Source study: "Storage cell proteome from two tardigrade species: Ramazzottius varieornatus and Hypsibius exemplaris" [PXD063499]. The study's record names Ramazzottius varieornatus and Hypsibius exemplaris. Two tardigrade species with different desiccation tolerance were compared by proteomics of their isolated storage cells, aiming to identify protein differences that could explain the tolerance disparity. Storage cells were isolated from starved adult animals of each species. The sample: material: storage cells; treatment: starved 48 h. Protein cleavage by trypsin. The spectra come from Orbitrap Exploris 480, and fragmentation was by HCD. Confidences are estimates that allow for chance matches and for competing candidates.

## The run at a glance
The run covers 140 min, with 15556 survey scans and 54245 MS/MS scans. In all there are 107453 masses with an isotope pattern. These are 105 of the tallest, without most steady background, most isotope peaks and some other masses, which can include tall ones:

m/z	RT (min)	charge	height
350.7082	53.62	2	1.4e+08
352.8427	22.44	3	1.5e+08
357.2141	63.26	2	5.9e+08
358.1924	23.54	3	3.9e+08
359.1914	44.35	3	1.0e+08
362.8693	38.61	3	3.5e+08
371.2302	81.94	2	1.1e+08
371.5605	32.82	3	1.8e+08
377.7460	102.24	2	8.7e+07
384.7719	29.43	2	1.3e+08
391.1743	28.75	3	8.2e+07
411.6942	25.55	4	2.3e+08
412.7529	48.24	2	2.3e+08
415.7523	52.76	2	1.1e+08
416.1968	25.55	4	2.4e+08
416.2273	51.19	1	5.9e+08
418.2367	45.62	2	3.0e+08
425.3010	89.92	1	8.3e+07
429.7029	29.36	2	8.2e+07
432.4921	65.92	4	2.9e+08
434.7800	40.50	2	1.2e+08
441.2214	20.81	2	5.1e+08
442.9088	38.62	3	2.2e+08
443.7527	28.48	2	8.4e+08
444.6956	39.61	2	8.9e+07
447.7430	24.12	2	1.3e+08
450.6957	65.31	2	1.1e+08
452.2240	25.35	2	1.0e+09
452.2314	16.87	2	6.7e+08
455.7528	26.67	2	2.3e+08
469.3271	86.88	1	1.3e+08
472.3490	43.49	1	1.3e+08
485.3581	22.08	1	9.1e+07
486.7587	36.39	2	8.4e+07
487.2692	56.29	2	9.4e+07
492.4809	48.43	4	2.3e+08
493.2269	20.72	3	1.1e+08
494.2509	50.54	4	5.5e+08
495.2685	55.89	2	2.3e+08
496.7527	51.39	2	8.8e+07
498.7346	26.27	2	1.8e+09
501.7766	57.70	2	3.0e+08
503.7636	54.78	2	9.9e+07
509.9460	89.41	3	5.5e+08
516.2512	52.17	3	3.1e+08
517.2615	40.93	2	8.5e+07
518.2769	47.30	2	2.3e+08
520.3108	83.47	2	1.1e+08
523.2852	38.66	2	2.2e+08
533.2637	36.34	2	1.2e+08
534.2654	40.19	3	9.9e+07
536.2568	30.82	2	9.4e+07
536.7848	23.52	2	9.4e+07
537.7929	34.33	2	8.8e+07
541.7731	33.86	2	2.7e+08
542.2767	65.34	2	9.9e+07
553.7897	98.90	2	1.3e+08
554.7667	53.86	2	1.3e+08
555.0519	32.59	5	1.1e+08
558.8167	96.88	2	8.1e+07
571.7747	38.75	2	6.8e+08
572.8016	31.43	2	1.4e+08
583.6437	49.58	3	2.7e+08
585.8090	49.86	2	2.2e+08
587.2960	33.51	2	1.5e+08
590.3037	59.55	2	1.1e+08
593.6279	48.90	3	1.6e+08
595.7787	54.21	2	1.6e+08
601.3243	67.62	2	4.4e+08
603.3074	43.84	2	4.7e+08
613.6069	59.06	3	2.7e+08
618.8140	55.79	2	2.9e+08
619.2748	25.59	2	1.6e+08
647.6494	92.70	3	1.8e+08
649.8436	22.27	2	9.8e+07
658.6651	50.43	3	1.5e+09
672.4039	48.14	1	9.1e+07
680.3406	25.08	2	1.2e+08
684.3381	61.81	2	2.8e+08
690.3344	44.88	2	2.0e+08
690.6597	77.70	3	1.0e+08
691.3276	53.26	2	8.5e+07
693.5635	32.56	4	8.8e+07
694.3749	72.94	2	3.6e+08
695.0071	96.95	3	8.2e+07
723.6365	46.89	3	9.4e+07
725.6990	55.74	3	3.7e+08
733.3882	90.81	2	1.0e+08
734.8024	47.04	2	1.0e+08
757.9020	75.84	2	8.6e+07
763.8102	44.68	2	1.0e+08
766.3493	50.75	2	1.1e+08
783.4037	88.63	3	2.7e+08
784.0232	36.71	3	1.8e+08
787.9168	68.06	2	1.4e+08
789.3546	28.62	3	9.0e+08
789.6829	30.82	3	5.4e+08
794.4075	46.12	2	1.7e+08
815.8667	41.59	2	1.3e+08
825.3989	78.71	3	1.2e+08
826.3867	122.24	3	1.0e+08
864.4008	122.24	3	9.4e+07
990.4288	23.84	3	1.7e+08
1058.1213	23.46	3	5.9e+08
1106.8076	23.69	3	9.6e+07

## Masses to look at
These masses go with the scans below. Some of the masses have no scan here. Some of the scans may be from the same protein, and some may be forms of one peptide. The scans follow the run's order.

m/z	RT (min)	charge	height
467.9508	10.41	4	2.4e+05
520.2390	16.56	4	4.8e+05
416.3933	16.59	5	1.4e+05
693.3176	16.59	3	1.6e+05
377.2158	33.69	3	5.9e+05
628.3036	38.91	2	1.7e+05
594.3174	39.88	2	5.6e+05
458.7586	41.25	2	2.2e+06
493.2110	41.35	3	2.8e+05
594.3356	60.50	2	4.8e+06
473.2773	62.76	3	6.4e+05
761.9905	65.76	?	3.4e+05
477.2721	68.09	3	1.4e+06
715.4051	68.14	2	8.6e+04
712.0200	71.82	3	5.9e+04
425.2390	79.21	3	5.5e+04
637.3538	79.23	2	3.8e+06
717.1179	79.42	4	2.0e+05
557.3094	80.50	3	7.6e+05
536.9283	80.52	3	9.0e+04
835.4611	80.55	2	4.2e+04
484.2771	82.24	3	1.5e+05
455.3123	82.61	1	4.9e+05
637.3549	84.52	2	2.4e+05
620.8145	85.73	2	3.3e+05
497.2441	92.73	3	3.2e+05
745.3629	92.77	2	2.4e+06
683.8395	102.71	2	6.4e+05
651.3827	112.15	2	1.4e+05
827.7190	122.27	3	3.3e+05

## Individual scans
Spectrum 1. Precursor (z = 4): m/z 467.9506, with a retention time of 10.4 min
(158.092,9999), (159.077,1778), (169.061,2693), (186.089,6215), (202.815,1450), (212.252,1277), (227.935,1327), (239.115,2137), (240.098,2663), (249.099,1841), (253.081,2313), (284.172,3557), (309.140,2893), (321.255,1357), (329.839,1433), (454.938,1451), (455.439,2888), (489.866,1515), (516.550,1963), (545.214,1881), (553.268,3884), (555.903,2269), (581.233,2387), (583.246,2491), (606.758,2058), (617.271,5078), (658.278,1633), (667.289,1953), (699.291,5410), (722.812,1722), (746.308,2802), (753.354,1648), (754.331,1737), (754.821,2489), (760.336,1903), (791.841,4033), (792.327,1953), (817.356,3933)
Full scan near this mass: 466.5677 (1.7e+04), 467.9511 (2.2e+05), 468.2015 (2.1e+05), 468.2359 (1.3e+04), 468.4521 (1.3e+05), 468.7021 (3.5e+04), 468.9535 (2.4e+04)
Proposed sequence: NATGQGEHEQAEGM(+15.99)EHK (confidence 99%)
Fragment ions:
- a2, 158.092
- int(TG), 159.077
- b2-NH3, 169.061
- b2, 186.089
- y2, 284.172
- y5 2+, 309.140
- y5, 617.271
- b7, 658.278
- y12-CH4SO 2+, 667.289
- y12 2+, 699.291
- y6, 746.308
- y7-CH4SO, 753.354
- y13-NH3 2+, 754.821
- y14 2+, 791.841
- y7, 817.356

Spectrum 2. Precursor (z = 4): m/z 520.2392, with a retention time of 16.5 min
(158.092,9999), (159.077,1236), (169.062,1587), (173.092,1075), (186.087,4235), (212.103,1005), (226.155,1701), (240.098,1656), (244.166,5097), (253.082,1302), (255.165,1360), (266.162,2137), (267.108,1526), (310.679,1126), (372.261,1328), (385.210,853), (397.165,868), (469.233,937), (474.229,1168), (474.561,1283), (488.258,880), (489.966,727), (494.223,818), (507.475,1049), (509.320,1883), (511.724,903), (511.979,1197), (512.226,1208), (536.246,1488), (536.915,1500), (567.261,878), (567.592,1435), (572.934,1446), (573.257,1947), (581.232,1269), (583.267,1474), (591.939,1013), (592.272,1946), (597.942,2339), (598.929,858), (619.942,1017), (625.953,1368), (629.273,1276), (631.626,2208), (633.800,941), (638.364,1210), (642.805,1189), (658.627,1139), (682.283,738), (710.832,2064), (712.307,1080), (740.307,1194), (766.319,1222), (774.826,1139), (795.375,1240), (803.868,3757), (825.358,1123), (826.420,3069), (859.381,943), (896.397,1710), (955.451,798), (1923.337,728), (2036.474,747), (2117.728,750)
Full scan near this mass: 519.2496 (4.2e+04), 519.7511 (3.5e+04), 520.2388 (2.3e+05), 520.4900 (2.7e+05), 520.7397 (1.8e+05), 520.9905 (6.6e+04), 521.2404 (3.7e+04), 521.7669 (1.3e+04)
Relative to scan 1, the neutral mass is about 209.15 Da heavier. The peaks in common include that scan's b2. Shifted by that mass, divided by the ion's charge: that scan's y5 to 826.420 (y7 here), y6 to 955.451 (y8 here), y12 2+ to 803.868 (y14 2+ here), y14 2+ to 896.397 (y16 2+ here).
Proposed sequence: NATGQGEHEQAEGMEHKPK (confidence 99%)
Fragment ions:
- a2, 158.092
- int(TG), 159.077
- b2-NH3, 169.062
- int(AT), 173.092
- b2, 186.087
- y2-H2O, 226.155
- y2, 244.166
- y4 2+, 255.165
- int(HK), 266.162
- int(EH), 267.108
- y5-H2O 2+, 310.679
- y3, 372.261
- y6 2+, 385.210
- y8-H2O 2+, 469.233
- y12 3+, 474.229
- y12 3+ isotope, 474.561
- y4, 509.320
- y14 3+, 536.246
- y16 3+, 597.942
- y17 3+, 631.626
- y11-NH3 2+, 633.800
- y5, 638.364
- y12 2+, 710.832
- y14 2+, 803.868
- y7, 826.420
- y15-NH3 2+, 859.381
- y16 2+, 896.397
- y8, 955.451

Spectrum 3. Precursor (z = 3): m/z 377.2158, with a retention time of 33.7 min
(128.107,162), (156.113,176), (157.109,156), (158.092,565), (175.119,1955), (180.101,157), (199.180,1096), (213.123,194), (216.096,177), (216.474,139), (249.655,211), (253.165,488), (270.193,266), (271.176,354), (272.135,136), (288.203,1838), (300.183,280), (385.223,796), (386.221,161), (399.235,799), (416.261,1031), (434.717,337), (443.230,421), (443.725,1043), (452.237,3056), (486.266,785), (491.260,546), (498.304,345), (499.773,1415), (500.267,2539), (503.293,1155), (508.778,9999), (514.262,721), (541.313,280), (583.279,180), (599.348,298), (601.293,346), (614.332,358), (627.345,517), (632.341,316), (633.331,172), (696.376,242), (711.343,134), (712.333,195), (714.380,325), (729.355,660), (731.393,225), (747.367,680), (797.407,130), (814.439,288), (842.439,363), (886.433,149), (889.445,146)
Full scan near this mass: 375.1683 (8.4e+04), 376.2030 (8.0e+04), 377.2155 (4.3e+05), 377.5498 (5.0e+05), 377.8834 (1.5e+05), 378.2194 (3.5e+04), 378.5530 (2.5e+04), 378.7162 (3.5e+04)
Proposed sequence: LERDLQSLR (confidence 90%)
Fragment ions:
- y1-H2O, 157.109
- y1-NH3, 158.092
- y1, 175.119
- int(QS), 216.096
- y2-H2O, 270.193
- y2-NH3, 271.176
- int(RD), 272.135
- y2, 288.203
- y5-NH3 2+, 300.183
- int(RDL), 385.223
- b3, 399.235
- y4-NH3, 486.266
- y8-H2O 2+, 499.773
- y8-NH3 2+, 500.267
- y4, 503.293
- y8 2+, 508.778
- b4, 514.262
- y5-NH3, 599.348
- b5, 627.345
- y6-NH3, 714.380
- a7, 814.439
- b7, 842.439

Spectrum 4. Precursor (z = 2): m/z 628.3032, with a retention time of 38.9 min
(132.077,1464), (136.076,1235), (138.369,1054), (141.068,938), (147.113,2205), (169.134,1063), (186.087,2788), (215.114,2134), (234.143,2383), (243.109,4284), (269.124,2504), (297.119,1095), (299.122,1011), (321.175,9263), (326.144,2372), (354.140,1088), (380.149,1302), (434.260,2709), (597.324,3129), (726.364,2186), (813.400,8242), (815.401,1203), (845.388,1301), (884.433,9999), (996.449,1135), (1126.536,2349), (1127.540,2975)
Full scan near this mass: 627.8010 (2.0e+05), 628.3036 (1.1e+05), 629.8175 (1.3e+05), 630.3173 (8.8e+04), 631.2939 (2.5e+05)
Proposed sequence: GAGGQASEYISSK with an M+1 precursor (confidence 99%)
Fragment ions:
- imm. Y, 136.076
- y1, 147.113
- b3, 186.087
- a4, 215.114
- y2, 234.143
- b4, 243.109
- y3, 321.175
- b5-NH3, 354.140
- y4, 434.260
- y5, 597.324
- y6, 726.364
- y7, 813.400
- y8, 884.433
- y11, 1126.536
- y11 isotope, 1127.540

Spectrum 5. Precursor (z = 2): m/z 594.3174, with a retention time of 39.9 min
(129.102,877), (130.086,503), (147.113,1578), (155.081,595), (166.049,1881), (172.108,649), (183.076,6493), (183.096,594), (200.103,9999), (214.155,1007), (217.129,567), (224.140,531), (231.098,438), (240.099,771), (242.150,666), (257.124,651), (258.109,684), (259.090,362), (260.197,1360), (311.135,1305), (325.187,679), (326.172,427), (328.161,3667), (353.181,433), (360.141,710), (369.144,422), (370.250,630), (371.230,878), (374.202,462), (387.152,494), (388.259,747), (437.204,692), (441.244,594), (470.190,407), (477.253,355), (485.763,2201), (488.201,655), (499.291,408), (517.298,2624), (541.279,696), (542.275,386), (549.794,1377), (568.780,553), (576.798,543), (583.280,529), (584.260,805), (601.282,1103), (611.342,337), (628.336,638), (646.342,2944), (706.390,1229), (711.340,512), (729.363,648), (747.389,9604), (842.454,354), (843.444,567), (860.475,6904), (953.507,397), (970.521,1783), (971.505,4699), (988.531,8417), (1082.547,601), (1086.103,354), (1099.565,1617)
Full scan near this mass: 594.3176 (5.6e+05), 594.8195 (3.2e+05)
Proposed sequence: AQQLTEEQLK (confidence 99%)
Fragment ions:
- y1-H2O, 129.102
- y1-NH3, 130.086
- y1, 147.113
- a2, 172.108
- b2-NH3, 183.076
- b2, 200.103
- int(QL-CO), 214.155
- int(TE), 231.098
- int(EQ-H2O), 240.099
- int(QL), 242.150
- int(QQ), 257.124
- int(EQ), 258.109
- int(EE), 259.090
- y2, 260.197
- b3-NH3, 311.135
- b3, 328.161
- int(TEE), 360.141
- int(EEQ-H2O), 369.144
- y3-NH3, 371.230
- y6 2+, 374.202
- int(EEQ), 387.152
- y3, 388.259
- b4, 441.244
- y8-H2O 2+, 485.763
- int(TEEQ), 488.201
- y4-H2O, 499.291
- y4, 517.298
- y9-H2O 2+, 549.794
- y5-H2O, 628.336
- y5, 646.342
- y6, 747.389
- y7-H2O, 842.454
- y7-NH3, 843.444
- y7, 860.475
- y8-H2O, 970.521
- y8-NH3, 971.505
- y8, 988.531
- y9-NH3, 1099.565

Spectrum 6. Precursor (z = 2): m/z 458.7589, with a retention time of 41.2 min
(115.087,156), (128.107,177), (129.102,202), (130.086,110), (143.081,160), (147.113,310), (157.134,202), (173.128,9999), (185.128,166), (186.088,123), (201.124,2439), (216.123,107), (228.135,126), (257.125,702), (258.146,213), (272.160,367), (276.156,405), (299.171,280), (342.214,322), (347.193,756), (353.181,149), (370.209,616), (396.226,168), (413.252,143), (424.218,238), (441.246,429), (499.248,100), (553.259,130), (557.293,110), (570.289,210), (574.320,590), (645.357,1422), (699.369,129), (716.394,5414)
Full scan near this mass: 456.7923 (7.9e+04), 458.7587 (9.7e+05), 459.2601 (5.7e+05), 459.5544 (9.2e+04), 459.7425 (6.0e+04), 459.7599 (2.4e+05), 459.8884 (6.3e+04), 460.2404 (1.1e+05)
Proposed sequence: SLAANLAEK (confidence 99%)
Fragment ions:
- int(AA-CO), 115.087
- y1-H2O, 129.102
- y1-NH3, 130.086
- int(AA), 143.081
- y1, 147.113
- int(LA-CO), 157.134
- a2, 173.128
- int(LA), 185.128
- int(AN), 186.088
- b2, 201.124
- int(NL), 228.135
- int(AAN), 257.125
- y2-H2O, 258.146
- b3, 272.160
- y2, 276.156
- int(ANL), 299.171
- y3, 347.193
- int(LAAN), 370.209
- y5-NH3, 557.293
- y5, 574.320
- y6, 645.357
- y7-NH3, 699.369
- y7, 716.394

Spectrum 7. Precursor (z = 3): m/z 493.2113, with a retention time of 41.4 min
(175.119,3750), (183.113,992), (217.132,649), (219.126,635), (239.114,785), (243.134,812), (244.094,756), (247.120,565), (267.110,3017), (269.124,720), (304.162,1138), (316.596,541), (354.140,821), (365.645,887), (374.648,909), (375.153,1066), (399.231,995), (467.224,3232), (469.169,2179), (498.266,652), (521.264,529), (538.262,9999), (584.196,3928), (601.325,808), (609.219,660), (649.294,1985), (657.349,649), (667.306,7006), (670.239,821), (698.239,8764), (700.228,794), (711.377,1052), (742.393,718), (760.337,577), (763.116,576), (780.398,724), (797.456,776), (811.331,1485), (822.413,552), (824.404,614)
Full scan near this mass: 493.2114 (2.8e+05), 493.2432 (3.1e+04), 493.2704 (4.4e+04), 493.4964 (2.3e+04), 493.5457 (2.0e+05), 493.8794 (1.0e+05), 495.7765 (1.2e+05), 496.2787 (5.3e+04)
Proposed sequence: HESDDNLEAYER (confidence 99%)
Fragment ions:
- y1, 175.119
- a2, 239.114
- int(LE), 243.134
- b2, 267.110
- y2, 304.162
- b3, 354.140
- y3, 467.224
- b4, 469.169
- y4, 538.262
- b5, 584.196
- y5-H2O, 649.294
- y5, 667.306
- a6, 670.239
- b6, 698.239
- y6, 780.398
- b7, 811.331

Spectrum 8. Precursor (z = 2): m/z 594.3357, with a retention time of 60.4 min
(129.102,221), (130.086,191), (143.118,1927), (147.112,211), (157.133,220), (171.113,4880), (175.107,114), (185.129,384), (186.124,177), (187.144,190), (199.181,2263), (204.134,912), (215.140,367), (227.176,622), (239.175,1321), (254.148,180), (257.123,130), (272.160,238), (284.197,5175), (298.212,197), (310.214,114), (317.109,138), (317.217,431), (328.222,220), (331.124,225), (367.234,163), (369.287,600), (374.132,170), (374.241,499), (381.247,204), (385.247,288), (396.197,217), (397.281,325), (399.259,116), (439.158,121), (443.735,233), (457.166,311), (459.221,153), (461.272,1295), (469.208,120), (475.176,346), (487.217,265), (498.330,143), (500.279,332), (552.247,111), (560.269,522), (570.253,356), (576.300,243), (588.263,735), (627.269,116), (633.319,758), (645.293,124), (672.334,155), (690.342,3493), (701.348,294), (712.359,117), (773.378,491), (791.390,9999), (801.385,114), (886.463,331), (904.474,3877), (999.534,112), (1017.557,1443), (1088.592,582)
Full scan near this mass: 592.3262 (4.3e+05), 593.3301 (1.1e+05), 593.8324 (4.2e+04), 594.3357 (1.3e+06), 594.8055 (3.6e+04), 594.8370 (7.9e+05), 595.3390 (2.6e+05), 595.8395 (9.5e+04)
Proposed sequence: VALITGGDSGIGK (confidence 99%)
Fragment ions:
- y1-H2O, 129.102
- y1-NH3, 130.086
- a2, 143.118
- y1, 147.112
- int(AL-CO), 157.133
- b2, 171.113
- int(AL), 185.129
- y2-H2O, 186.124
- int(IT-CO), 187.144
- int(LI-CO), 199.181
- y2, 204.134
- int(IT), 215.140
- int(LI), 227.176
- int(ITG-H2O), 254.148
- int(ITG), 272.160
- b3, 284.197
- int(ALI), 298.212
- int(LIT-H2O), 310.214
- int(GGDS), 317.109
- y3, 317.217
- int(LIT), 328.222
- int(TGGD), 331.124
- a4, 369.287
- y4, 374.241
- int(LITG), 385.247
- y9 2+, 396.197
- b4, 397.281
- int(ALIT), 399.259
- y10-H2O 2+, 443.735
- y5, 461.272
- b5, 498.330
- y11-H2O 2+, 500.279
- y6, 576.300
- y7, 633.319
- y8-H2O, 672.334
- y8, 690.342
- y9-H2O, 773.378
- y9, 791.390
- y10-H2O, 886.463
- y10, 904.474
- y11, 1017.557
- y12, 1088.592

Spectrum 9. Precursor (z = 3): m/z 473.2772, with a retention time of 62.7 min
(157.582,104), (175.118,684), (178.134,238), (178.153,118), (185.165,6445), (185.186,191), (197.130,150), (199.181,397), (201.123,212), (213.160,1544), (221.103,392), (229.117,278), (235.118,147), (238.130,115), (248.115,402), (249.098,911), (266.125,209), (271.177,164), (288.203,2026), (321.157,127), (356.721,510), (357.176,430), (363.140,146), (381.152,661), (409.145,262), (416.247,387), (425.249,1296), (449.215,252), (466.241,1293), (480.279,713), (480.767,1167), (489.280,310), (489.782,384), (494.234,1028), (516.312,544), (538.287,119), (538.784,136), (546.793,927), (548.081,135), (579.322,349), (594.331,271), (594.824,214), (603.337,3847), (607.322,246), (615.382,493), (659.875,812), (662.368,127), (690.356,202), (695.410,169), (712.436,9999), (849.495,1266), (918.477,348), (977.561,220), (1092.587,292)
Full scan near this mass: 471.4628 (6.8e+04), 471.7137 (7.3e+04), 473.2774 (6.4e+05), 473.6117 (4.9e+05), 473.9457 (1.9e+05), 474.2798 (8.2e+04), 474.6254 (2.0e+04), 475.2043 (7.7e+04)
Proposed sequence: VILDQHPVVEIR (confidence 99%)
Fragment ions:
- y1, 175.118
- a2, 185.165
- int(PV), 197.130
- int(LD-CO), 201.123
- b2, 213.160
- int(LD), 229.117
- int(HP), 235.118
- int(QH-CO), 238.130
- int(QH), 266.125
- y2-NH3, 271.177
- y2, 288.203
- y6 2+, 356.721
- int(LDQ), 357.176
- int(DQH), 381.152
- y7-H2O 2+, 416.247
- y7 2+, 425.249
- y8-H2O 2+, 480.279
- y8-NH3 2+, 480.767
- y8 2+, 489.280
- y8 2+ isotope, 489.782
- int(LDQH), 494.234
- y4, 516.312
- y9 2+, 546.793
- y10-H2O 2+, 594.331
- y10-NH3 2+, 594.824
- y10 2+, 603.337
- y5, 615.382
- y11 2+, 659.875
- y6-NH3, 695.410
- y6, 712.436
- y7, 849.495
- y8, 977.561
- y9, 1092.587

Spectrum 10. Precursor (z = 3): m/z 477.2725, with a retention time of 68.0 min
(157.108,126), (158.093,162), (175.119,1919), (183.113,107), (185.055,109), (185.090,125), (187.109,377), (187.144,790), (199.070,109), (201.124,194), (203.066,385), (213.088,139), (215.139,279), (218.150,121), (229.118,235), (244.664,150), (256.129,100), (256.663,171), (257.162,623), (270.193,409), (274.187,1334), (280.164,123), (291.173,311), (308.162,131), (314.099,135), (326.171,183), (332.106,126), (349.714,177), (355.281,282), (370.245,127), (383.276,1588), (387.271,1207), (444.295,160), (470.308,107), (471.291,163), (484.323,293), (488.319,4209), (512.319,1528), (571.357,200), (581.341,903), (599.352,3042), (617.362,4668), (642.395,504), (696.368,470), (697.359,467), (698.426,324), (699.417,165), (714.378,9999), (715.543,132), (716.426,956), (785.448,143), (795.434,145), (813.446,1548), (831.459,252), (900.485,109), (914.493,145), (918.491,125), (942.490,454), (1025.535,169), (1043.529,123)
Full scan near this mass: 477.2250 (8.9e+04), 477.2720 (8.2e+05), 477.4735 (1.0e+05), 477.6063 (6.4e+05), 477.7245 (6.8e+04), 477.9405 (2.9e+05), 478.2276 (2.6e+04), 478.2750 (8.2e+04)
Proposed sequence: RLIESDVETLVR (confidence 99%)
Fragment ions:
- y1-H2O, 157.108
- y1-NH3, 158.093
- y1, 175.119
- int(SD-H2O), 185.055
- int(TL-CO), 187.144
- int(VE-CO), 201.124
- int(SD), 203.066
- int(TL), 215.139
- int(VE), 229.118
- y4 2+, 244.664
- b4 2+, 256.663
- y2-NH3, 257.162
- b2, 270.193
- y2, 274.187
- b5-H2O 2+, 291.173
- int(ESD-H2O), 314.099
- int(ESD), 332.106
- y6-H2O 2+, 349.714
- a3, 355.281
- y3-NH3, 370.245
- b3, 383.276
- y3, 387.271
- y4-H2O, 470.308
- y4-NH3, 471.291
- a4, 484.323
- y4, 488.319
- b4, 512.319
- a5, 571.357
- b5-H2O, 581.341
- b5, 599.352
- y5, 617.362
- b6-H2O, 696.368
- y6-H2O, 698.426
- b6, 714.378
- y6, 716.426
- a7, 785.448
- b7-H2O, 795.434
- b7, 813.446
- y7, 831.459
- y8-H2O, 900.485
- a8, 914.493
- y8, 918.491
- b8, 942.490
- b9-H2O, 1025.535
- b9, 1043.529

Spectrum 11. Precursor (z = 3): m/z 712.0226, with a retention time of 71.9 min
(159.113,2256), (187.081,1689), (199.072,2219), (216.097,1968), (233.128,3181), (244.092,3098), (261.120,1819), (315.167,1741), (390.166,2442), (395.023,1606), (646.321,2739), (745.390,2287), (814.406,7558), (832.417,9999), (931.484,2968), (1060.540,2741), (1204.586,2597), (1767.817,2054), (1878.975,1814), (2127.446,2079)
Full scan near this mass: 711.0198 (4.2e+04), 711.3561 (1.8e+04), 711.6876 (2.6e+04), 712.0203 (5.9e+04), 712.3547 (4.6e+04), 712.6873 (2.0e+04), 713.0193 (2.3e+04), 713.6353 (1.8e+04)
Proposed sequence: VDNRDTLPYEVSVNEEVR (confidence 90%)
Fragment ions:
- int(NE-CO), 216.097
- int(NE), 244.092
- int(PYE), 390.166
- y5, 646.321
- y6, 745.390
- b7, 814.406
- y7, 832.417
- y8, 931.484
- y9, 1060.540

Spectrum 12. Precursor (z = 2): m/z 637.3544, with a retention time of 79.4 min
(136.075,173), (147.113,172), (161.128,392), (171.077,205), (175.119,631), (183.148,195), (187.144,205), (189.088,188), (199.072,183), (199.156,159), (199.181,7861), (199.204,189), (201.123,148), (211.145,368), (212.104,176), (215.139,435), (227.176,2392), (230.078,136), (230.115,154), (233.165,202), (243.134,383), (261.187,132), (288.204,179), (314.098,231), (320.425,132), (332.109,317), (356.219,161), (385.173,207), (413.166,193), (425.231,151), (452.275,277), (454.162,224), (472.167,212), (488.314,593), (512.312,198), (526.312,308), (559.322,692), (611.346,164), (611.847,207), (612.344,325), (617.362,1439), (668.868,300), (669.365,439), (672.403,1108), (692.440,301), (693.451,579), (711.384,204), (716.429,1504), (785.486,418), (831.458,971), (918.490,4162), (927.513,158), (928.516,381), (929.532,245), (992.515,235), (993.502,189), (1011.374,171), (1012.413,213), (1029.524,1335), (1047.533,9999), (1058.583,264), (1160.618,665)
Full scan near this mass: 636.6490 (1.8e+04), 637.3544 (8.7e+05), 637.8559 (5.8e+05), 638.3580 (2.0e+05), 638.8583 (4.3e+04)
Against scan 10, this peptide measures about 156.10 Da lighter. Recurring here: that scan's y1, y4, y5, y6, y7 and y8. Shifted by that mass: that scan's b3 to 227.176 (b2 here), b4 to 356.219 (b3 here).
Proposed sequence: LIESDVETLVR (confidence 99%)
Fragment ions:
- y1, 175.119
- int(TL-CO), 187.144
- a2, 199.181
- int(TL), 215.139
- b2, 227.176
- int(IE), 243.134
- int(ESD-H2O), 314.098
- int(ESD), 332.109
- b3, 356.219
- y4, 488.314
- y5, 617.362
- y6, 716.429
- y7, 831.458
- y8, 918.490
- y9-H2O, 1029.524
- y9, 1047.533
- y10, 1160.618

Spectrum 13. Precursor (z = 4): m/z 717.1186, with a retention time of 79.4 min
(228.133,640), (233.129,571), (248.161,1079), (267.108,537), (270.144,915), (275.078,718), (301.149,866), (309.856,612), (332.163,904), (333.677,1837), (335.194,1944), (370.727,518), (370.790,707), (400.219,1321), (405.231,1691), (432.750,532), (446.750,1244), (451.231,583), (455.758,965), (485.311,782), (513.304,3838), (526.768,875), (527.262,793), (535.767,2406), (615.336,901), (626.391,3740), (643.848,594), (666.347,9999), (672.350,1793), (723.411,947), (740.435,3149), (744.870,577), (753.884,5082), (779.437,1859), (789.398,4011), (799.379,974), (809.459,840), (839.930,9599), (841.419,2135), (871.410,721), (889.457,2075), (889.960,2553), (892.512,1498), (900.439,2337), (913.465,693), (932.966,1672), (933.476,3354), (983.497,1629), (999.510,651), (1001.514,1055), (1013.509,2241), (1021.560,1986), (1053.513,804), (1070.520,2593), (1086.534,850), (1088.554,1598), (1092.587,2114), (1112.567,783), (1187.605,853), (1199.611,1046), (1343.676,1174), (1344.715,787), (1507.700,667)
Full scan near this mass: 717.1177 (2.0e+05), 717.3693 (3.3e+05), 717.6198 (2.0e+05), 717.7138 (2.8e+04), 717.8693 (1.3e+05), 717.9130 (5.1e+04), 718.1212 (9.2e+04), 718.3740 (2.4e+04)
Proposed sequence: KGDVILNC(+57.02)TSVTAYGGHAELIPYASTK (confidence 99%)
Fragment ions:
- int(LN), 228.133
- y2, 248.161
- b3, 301.149
- int(PYA), 332.163
- y6 2+, 333.677
- y3, 335.194
- b4, 400.219
- int(HAEL), 451.231
- a5, 485.311
- b5, 513.304
- b10-H2O 2+, 535.767
- y11 2+, 615.336
- b6, 626.391
- y12 2+, 643.848
- y6, 666.347
- y13 2+, 672.350
- b7-NH3, 723.411
- b7, 740.435
- y14-H2O 2+, 744.870
- y14 2+, 753.884
- y7, 779.437
- y15 2+, 789.398
- y16 2+, 839.930
- y17 2+, 889.457
- y17 2+ isotope, 889.960
- y8, 892.512
- y18 2+, 932.966
- y18 2+ isotope, 933.476
- y19 2+, 983.497
- b9, 1001.514
- y9, 1021.560
- b10-H2O, 1070.520
- b10, 1088.554
- y10, 1092.587
- b11, 1187.605
- y13, 1343.676

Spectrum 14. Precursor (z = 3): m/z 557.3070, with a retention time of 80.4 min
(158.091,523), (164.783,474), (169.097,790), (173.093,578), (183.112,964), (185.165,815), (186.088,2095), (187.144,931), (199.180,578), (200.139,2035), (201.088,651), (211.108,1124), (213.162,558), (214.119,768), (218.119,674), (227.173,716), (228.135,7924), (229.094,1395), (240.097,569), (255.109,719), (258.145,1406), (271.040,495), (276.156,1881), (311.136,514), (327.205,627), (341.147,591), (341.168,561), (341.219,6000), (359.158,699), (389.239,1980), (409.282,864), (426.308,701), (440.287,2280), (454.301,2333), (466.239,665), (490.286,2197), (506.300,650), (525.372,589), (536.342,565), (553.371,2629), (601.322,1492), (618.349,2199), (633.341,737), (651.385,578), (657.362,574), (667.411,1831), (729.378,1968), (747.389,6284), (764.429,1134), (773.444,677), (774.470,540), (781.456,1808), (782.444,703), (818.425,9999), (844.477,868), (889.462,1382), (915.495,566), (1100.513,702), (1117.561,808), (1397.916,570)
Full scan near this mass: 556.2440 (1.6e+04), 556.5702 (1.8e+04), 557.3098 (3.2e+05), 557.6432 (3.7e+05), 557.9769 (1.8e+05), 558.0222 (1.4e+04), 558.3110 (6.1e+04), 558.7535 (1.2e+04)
Proposed sequence: INILVNNAAEQTLEK (confidence 99%)
Fragment ions:
- int(NA-CO), 158.091
- int(AE-CO), 173.093
- int(LV-CO), 185.165
- int(NA), 186.088
- int(IL-CO), 199.180
- a2, 200.139
- int(AE), 201.088
- b2-NH3, 211.108
- int(LV), 213.162
- int(VN), 214.119
- int(IL), 227.173
- b2, 228.135
- int(NN), 229.094
- y2-H2O, 258.145
- y2, 276.156
- int(LVN), 327.205
- int(EQT-H2O), 341.147
- b3, 341.219
- int(EQT), 359.158
- y3, 389.239
- a4, 426.308
- int(NILV), 440.287
- b4, 454.301
- y4, 490.286
- a5, 525.372
- b5-NH3, 536.342
- b5, 553.371
- y5-NH3, 601.322
- y5, 618.349
- b6, 667.411
- y6-H2O, 729.378
- y6, 747.389
- b7-NH3, 764.429
- b7, 781.456
- y7, 818.425
- y8, 889.462
- y10-NH3, 1100.513

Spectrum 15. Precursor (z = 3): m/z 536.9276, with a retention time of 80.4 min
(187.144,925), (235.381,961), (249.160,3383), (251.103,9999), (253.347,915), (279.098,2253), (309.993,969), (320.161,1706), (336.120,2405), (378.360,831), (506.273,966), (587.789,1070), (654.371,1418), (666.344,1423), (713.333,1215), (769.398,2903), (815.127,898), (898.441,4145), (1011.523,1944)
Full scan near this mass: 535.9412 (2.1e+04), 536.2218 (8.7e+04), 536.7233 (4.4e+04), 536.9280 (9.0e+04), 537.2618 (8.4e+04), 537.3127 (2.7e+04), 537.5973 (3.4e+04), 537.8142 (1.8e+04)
Proposed sequence: DYGVYLEDAGHTLR (confidence 99%)
Fragment ions:
- a2, 251.103
- b2, 279.098
- int(YGV), 320.161
- b3, 336.120
- y6, 654.371
- y7, 769.398
- y8, 898.441
- y9, 1011.523

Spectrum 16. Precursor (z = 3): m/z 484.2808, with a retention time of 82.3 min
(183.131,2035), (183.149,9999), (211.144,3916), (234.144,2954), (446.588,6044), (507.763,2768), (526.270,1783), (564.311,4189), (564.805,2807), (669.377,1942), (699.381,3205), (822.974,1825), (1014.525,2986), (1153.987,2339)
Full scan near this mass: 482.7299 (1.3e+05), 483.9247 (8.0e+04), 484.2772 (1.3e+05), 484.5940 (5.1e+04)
Proposed sequence: IPLLSDLTHQVSK (confidence 95%)
Fragment ions:
- a2, 183.149
- b2, 211.144
- y2, 234.144
- y12 3+, 446.588
- y9 2+, 507.763
- y10 2+, 564.311
- y12 2+, 669.377
- y6, 699.381
- y9, 1014.525

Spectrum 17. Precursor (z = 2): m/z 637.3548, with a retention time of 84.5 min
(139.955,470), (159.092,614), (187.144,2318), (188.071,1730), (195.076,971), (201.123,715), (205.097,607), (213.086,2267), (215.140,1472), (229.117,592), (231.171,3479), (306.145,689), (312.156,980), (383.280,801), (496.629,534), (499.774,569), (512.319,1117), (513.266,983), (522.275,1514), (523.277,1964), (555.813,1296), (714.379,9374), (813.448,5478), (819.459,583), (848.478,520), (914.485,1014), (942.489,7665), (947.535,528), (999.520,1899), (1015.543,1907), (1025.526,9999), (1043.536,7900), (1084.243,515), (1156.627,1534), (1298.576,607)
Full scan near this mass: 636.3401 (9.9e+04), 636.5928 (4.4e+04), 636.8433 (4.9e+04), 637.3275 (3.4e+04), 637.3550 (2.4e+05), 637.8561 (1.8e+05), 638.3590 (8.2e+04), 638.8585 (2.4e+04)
Compared with scan 10, this peptide measures about 156.10 Da lighter. Recurring here: that scan's b3, b4, b6, b7, b8 and b9. Shifted by that mass: that scan's y3 to 231.171 (y2 here).
Proposed sequence: RLIESDVETLV (confidence 99%)
Fragment ions:
- int(TL-CO), 187.144
- int(VE-CO), 201.123
- int(TL), 215.140
- int(VE), 229.117
- y2, 231.171
- b3, 383.280
- b4, 512.319
- b9-H2O 2+, 513.266
- b9 2+, 522.275
- b6, 714.379
- b7, 813.448
- b8, 942.489
- a9, 1015.543
- b9-H2O, 1025.526
- b9, 1043.536
- b10, 1156.627

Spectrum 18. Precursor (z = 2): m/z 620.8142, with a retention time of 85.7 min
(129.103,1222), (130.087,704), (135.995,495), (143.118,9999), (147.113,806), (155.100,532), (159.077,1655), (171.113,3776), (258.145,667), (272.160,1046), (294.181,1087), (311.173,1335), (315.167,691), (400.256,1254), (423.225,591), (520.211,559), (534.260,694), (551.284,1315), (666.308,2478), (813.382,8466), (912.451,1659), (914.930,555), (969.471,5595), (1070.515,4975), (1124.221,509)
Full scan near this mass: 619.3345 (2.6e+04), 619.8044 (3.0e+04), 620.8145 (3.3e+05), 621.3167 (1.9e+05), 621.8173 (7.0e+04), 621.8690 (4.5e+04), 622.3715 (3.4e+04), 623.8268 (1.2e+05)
Proposed sequence: GITGVFDQEFK (confidence 99%)
Fragment ions:
- y1-H2O, 129.103
- y1-NH3, 130.087
- a2, 143.118
- y1, 147.113
- int(TG), 159.077
- b2, 171.113
- int(TGV), 258.145
- b3, 272.160
- y2, 294.181
- b4-H2O, 311.173
- y3, 423.225
- y4-NH3, 534.260
- y4, 551.284
- y5, 666.308
- y6, 813.382
- y7, 912.451
- y8, 969.471
- y9, 1070.515

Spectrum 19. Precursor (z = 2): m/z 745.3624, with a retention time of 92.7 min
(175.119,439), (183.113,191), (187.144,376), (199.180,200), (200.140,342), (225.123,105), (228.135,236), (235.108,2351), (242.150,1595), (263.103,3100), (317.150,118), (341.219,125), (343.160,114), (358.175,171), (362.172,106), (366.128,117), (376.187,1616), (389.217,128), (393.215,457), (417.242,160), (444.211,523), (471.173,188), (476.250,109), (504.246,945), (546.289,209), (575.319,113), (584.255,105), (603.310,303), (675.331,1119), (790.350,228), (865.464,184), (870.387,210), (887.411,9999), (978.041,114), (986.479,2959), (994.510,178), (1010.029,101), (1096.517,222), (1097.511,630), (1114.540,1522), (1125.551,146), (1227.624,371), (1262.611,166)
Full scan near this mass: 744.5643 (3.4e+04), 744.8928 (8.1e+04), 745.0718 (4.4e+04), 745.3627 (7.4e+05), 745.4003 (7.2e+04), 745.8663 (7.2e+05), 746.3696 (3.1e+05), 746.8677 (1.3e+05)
Proposed sequence: DFLQVPDEEIER (confidence 99%)
Fragment ions:
- y1, 175.119
- int(QV-CO), 200.140
- int(QV), 228.135
- a2, 235.108
- int(LQ), 242.150
- b2, 263.103
- int(LQV), 341.219
- b3-H2O, 358.175
- b3, 376.187
- int(FLQ), 389.217
- y3, 417.242
- y7 2+, 444.211
- int(PDEE), 471.173
- a4, 476.250
- b4, 504.246
- y4, 546.289
- a5, 575.319
- int(PDEEI), 584.255
- b5, 603.310
- y5, 675.331
- y7-NH3, 870.387
- y7, 887.411
- y8, 986.479
- y9-NH3, 1097.511
- y9, 1114.540
- y10, 1227.624
Probably co-isolated: SDYMETVEFIEK/2 at m/z 745.84, with b3 366.128, y7 865.464, y8 994.510, y9 1125.551

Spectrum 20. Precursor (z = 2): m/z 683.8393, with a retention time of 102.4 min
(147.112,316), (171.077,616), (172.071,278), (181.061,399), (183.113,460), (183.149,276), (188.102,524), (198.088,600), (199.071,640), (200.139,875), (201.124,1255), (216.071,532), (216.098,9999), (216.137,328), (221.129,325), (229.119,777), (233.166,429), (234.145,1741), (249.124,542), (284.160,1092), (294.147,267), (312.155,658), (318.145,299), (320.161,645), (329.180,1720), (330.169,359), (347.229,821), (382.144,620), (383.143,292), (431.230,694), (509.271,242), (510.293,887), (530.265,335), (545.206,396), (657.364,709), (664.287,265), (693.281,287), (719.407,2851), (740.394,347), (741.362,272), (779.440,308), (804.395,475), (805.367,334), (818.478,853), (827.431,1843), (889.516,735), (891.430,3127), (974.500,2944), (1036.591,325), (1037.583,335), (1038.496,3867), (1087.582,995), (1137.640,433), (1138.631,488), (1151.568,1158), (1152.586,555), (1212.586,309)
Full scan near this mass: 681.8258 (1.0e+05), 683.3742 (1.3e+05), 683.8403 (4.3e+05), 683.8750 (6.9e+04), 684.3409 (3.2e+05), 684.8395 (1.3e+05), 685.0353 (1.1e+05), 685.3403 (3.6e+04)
Proposed sequence: TNIFSM(+15.99)FYLSK (confidence 99%)
Fragment ions:
- y1, 147.112
- int(LS-H2O), 183.113
- a2, 188.102
- b2-H2O, 198.088
- b2-NH3, 199.071
- int(LS), 201.124
- b2, 216.098
- y2-H2O, 216.137
- y2, 234.145
- b3-NH3, 312.155
- b3, 329.180
- y3, 347.229
- int(FSM(+15.99)), 382.144
- y4, 510.293
- int(SM(+15.99)FY), 545.206
- y5, 657.364
- y6-CH4SO, 740.394
- y6, 804.395
- y7-CH4SO, 827.431
- y7, 891.430
- y8-CH4SO, 974.500
- y8, 1038.496
- y9-CH4SO, 1087.582
- y9, 1151.568

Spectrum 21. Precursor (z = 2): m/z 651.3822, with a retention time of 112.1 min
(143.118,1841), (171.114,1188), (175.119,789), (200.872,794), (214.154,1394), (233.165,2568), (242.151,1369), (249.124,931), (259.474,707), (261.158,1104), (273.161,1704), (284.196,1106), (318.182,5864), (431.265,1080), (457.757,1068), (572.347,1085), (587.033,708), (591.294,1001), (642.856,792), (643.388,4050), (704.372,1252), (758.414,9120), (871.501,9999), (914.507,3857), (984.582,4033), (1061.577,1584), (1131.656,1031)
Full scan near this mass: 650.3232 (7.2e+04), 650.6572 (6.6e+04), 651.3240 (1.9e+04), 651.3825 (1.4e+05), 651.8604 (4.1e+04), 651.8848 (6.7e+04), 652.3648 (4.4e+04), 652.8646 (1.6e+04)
Proposed sequence: GLFIIDANGILR (confidence 99%)
Fragment ions:
- a2, 143.118
- b2, 171.114
- y1, 175.119
- int(LF-CO), 233.165
- int(LF), 261.158
- int(GIL), 284.196
- b3, 318.182
- b4, 431.265
- y5, 572.347
- y6, 643.388
- y7, 758.414
- y8, 871.501
- y9, 984.582
- y10, 1131.656

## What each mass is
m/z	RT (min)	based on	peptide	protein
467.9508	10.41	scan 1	NATGQGEHEQAEGM(+15.99)EHK	Uncharacterized protein (A0A1D1UVH3)
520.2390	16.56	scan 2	NATGQGEHEQAEGMEHKPK	Uncharacterized protein (A0A1D1UVH3)
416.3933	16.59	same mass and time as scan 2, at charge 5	NATGQGEHEQAEGMEHKPK	Uncharacterized protein (A0A1D1UVH3)
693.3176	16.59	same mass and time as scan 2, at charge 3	NATGQGEHEQAEGMEHKPK	Uncharacterized protein (A0A1D1UVH3)
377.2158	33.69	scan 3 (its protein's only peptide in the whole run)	LERDLQSLR	F-box domain-containing protein (A0A1W0WMB4) (rests on one peptide)
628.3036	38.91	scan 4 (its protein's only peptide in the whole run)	GAGGQASEYISSK with an M+1 precursor	Short-chain dehydrogenase/reductase 3 (A0A1D1VQP9) (rests on one peptide)
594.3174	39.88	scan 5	AQQLTEEQLK	FABP1 (A0A1D1WAU7)
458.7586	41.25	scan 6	SLAANLAEK	Uncharacterized protein (A0A1D1UVH3)
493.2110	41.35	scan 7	HESDDNLEAYER	FABP1 (A0A1D1WAU7)
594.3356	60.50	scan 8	VALITGGDSGIGK	Uncharacterized protein (A0A1D1UVH3)
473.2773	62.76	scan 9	VILDQHPVVEIR	FABP1 (A0A1D1WAU7)
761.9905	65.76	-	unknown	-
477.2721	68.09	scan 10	RLIESDVETLVR	Uncharacterized protein (A0A1D1UVH3)
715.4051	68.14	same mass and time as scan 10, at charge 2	RLIESDVETLVR	Uncharacterized protein (A0A1D1UVH3)
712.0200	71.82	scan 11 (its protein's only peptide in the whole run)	VDNRDTLPYEVSVNEEVR	Uridine diphosphate glucose pyrophosphatase NUDT14 (A0A1D1UVH8) (rests on one peptide)
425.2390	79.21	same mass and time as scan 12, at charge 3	LIESDVETLVR	Uncharacterized protein (A0A1D1UVH3)
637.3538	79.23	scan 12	LIESDVETLVR	Uncharacterized protein (A0A1D1UVH3)
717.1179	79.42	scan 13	KGDVILNC(+57.02)TSVTAYGGHAELIPYASTK	Uncharacterized protein (A0A1D1UVH3)
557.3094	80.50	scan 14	INILVNNAAEQTLEK	Uncharacterized protein (A0A1D1UVH3)
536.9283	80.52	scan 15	DYGVYLEDAGHTLR	thioredoxin-dependent peroxiredoxin (A0A1D1UIB0)
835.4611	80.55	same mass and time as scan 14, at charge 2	INILVNNAAEQTLEK	Uncharacterized protein (A0A1D1UVH3)
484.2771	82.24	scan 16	IPLLSDLTHQVSK	thioredoxin-dependent peroxiredoxin (A0A1D1UIB0)
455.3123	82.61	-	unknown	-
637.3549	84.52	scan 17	RLIESDVETLV	Uncharacterized protein (A0A1D1UVH3)
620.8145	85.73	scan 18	GITGVFDQEFK	thioredoxin-dependent peroxiredoxin (A0A1D1UIB0)
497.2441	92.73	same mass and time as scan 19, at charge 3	DFLQVPDEEIER	Uncharacterized protein (A0A1D1UVH3)
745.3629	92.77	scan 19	DFLQVPDEEIER	Uncharacterized protein (A0A1D1UVH3)
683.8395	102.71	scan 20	TNIFSM(+15.99)FYLSK	Uncharacterized protein (A0A1D1UVH3)
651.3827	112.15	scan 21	GLFIIDANGILR	thioredoxin-dependent peroxiredoxin (A0A1D1UIB0)
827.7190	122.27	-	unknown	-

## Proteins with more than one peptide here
- Scans 1, 2, 6, 8, 10, 12, 13, 14, 17, 19 and 20: 11 peptides of Uncharacterized protein (RvY_03543-1, A0A1D1UVH3). These scans cover residues 61-79, 117-129, 159-170, 225-251, 255-265, 273-299 and 308-316 of its 390 residues.
- Scans 5, 7 and 9: 3 peptides of FABP1 (RvY_18222-1, A0A1D1WAU7). These scans cover residues 16-27 and 30-51 of its 144 residues.
- Scans 15, 16, 18 and 21: 4 peptides of thioredoxin-dependent peroxiredoxin (RvY_00979-1, A0A1D1UIB0). These scans cover residues 69-79 and 154-192 of its 280 residues.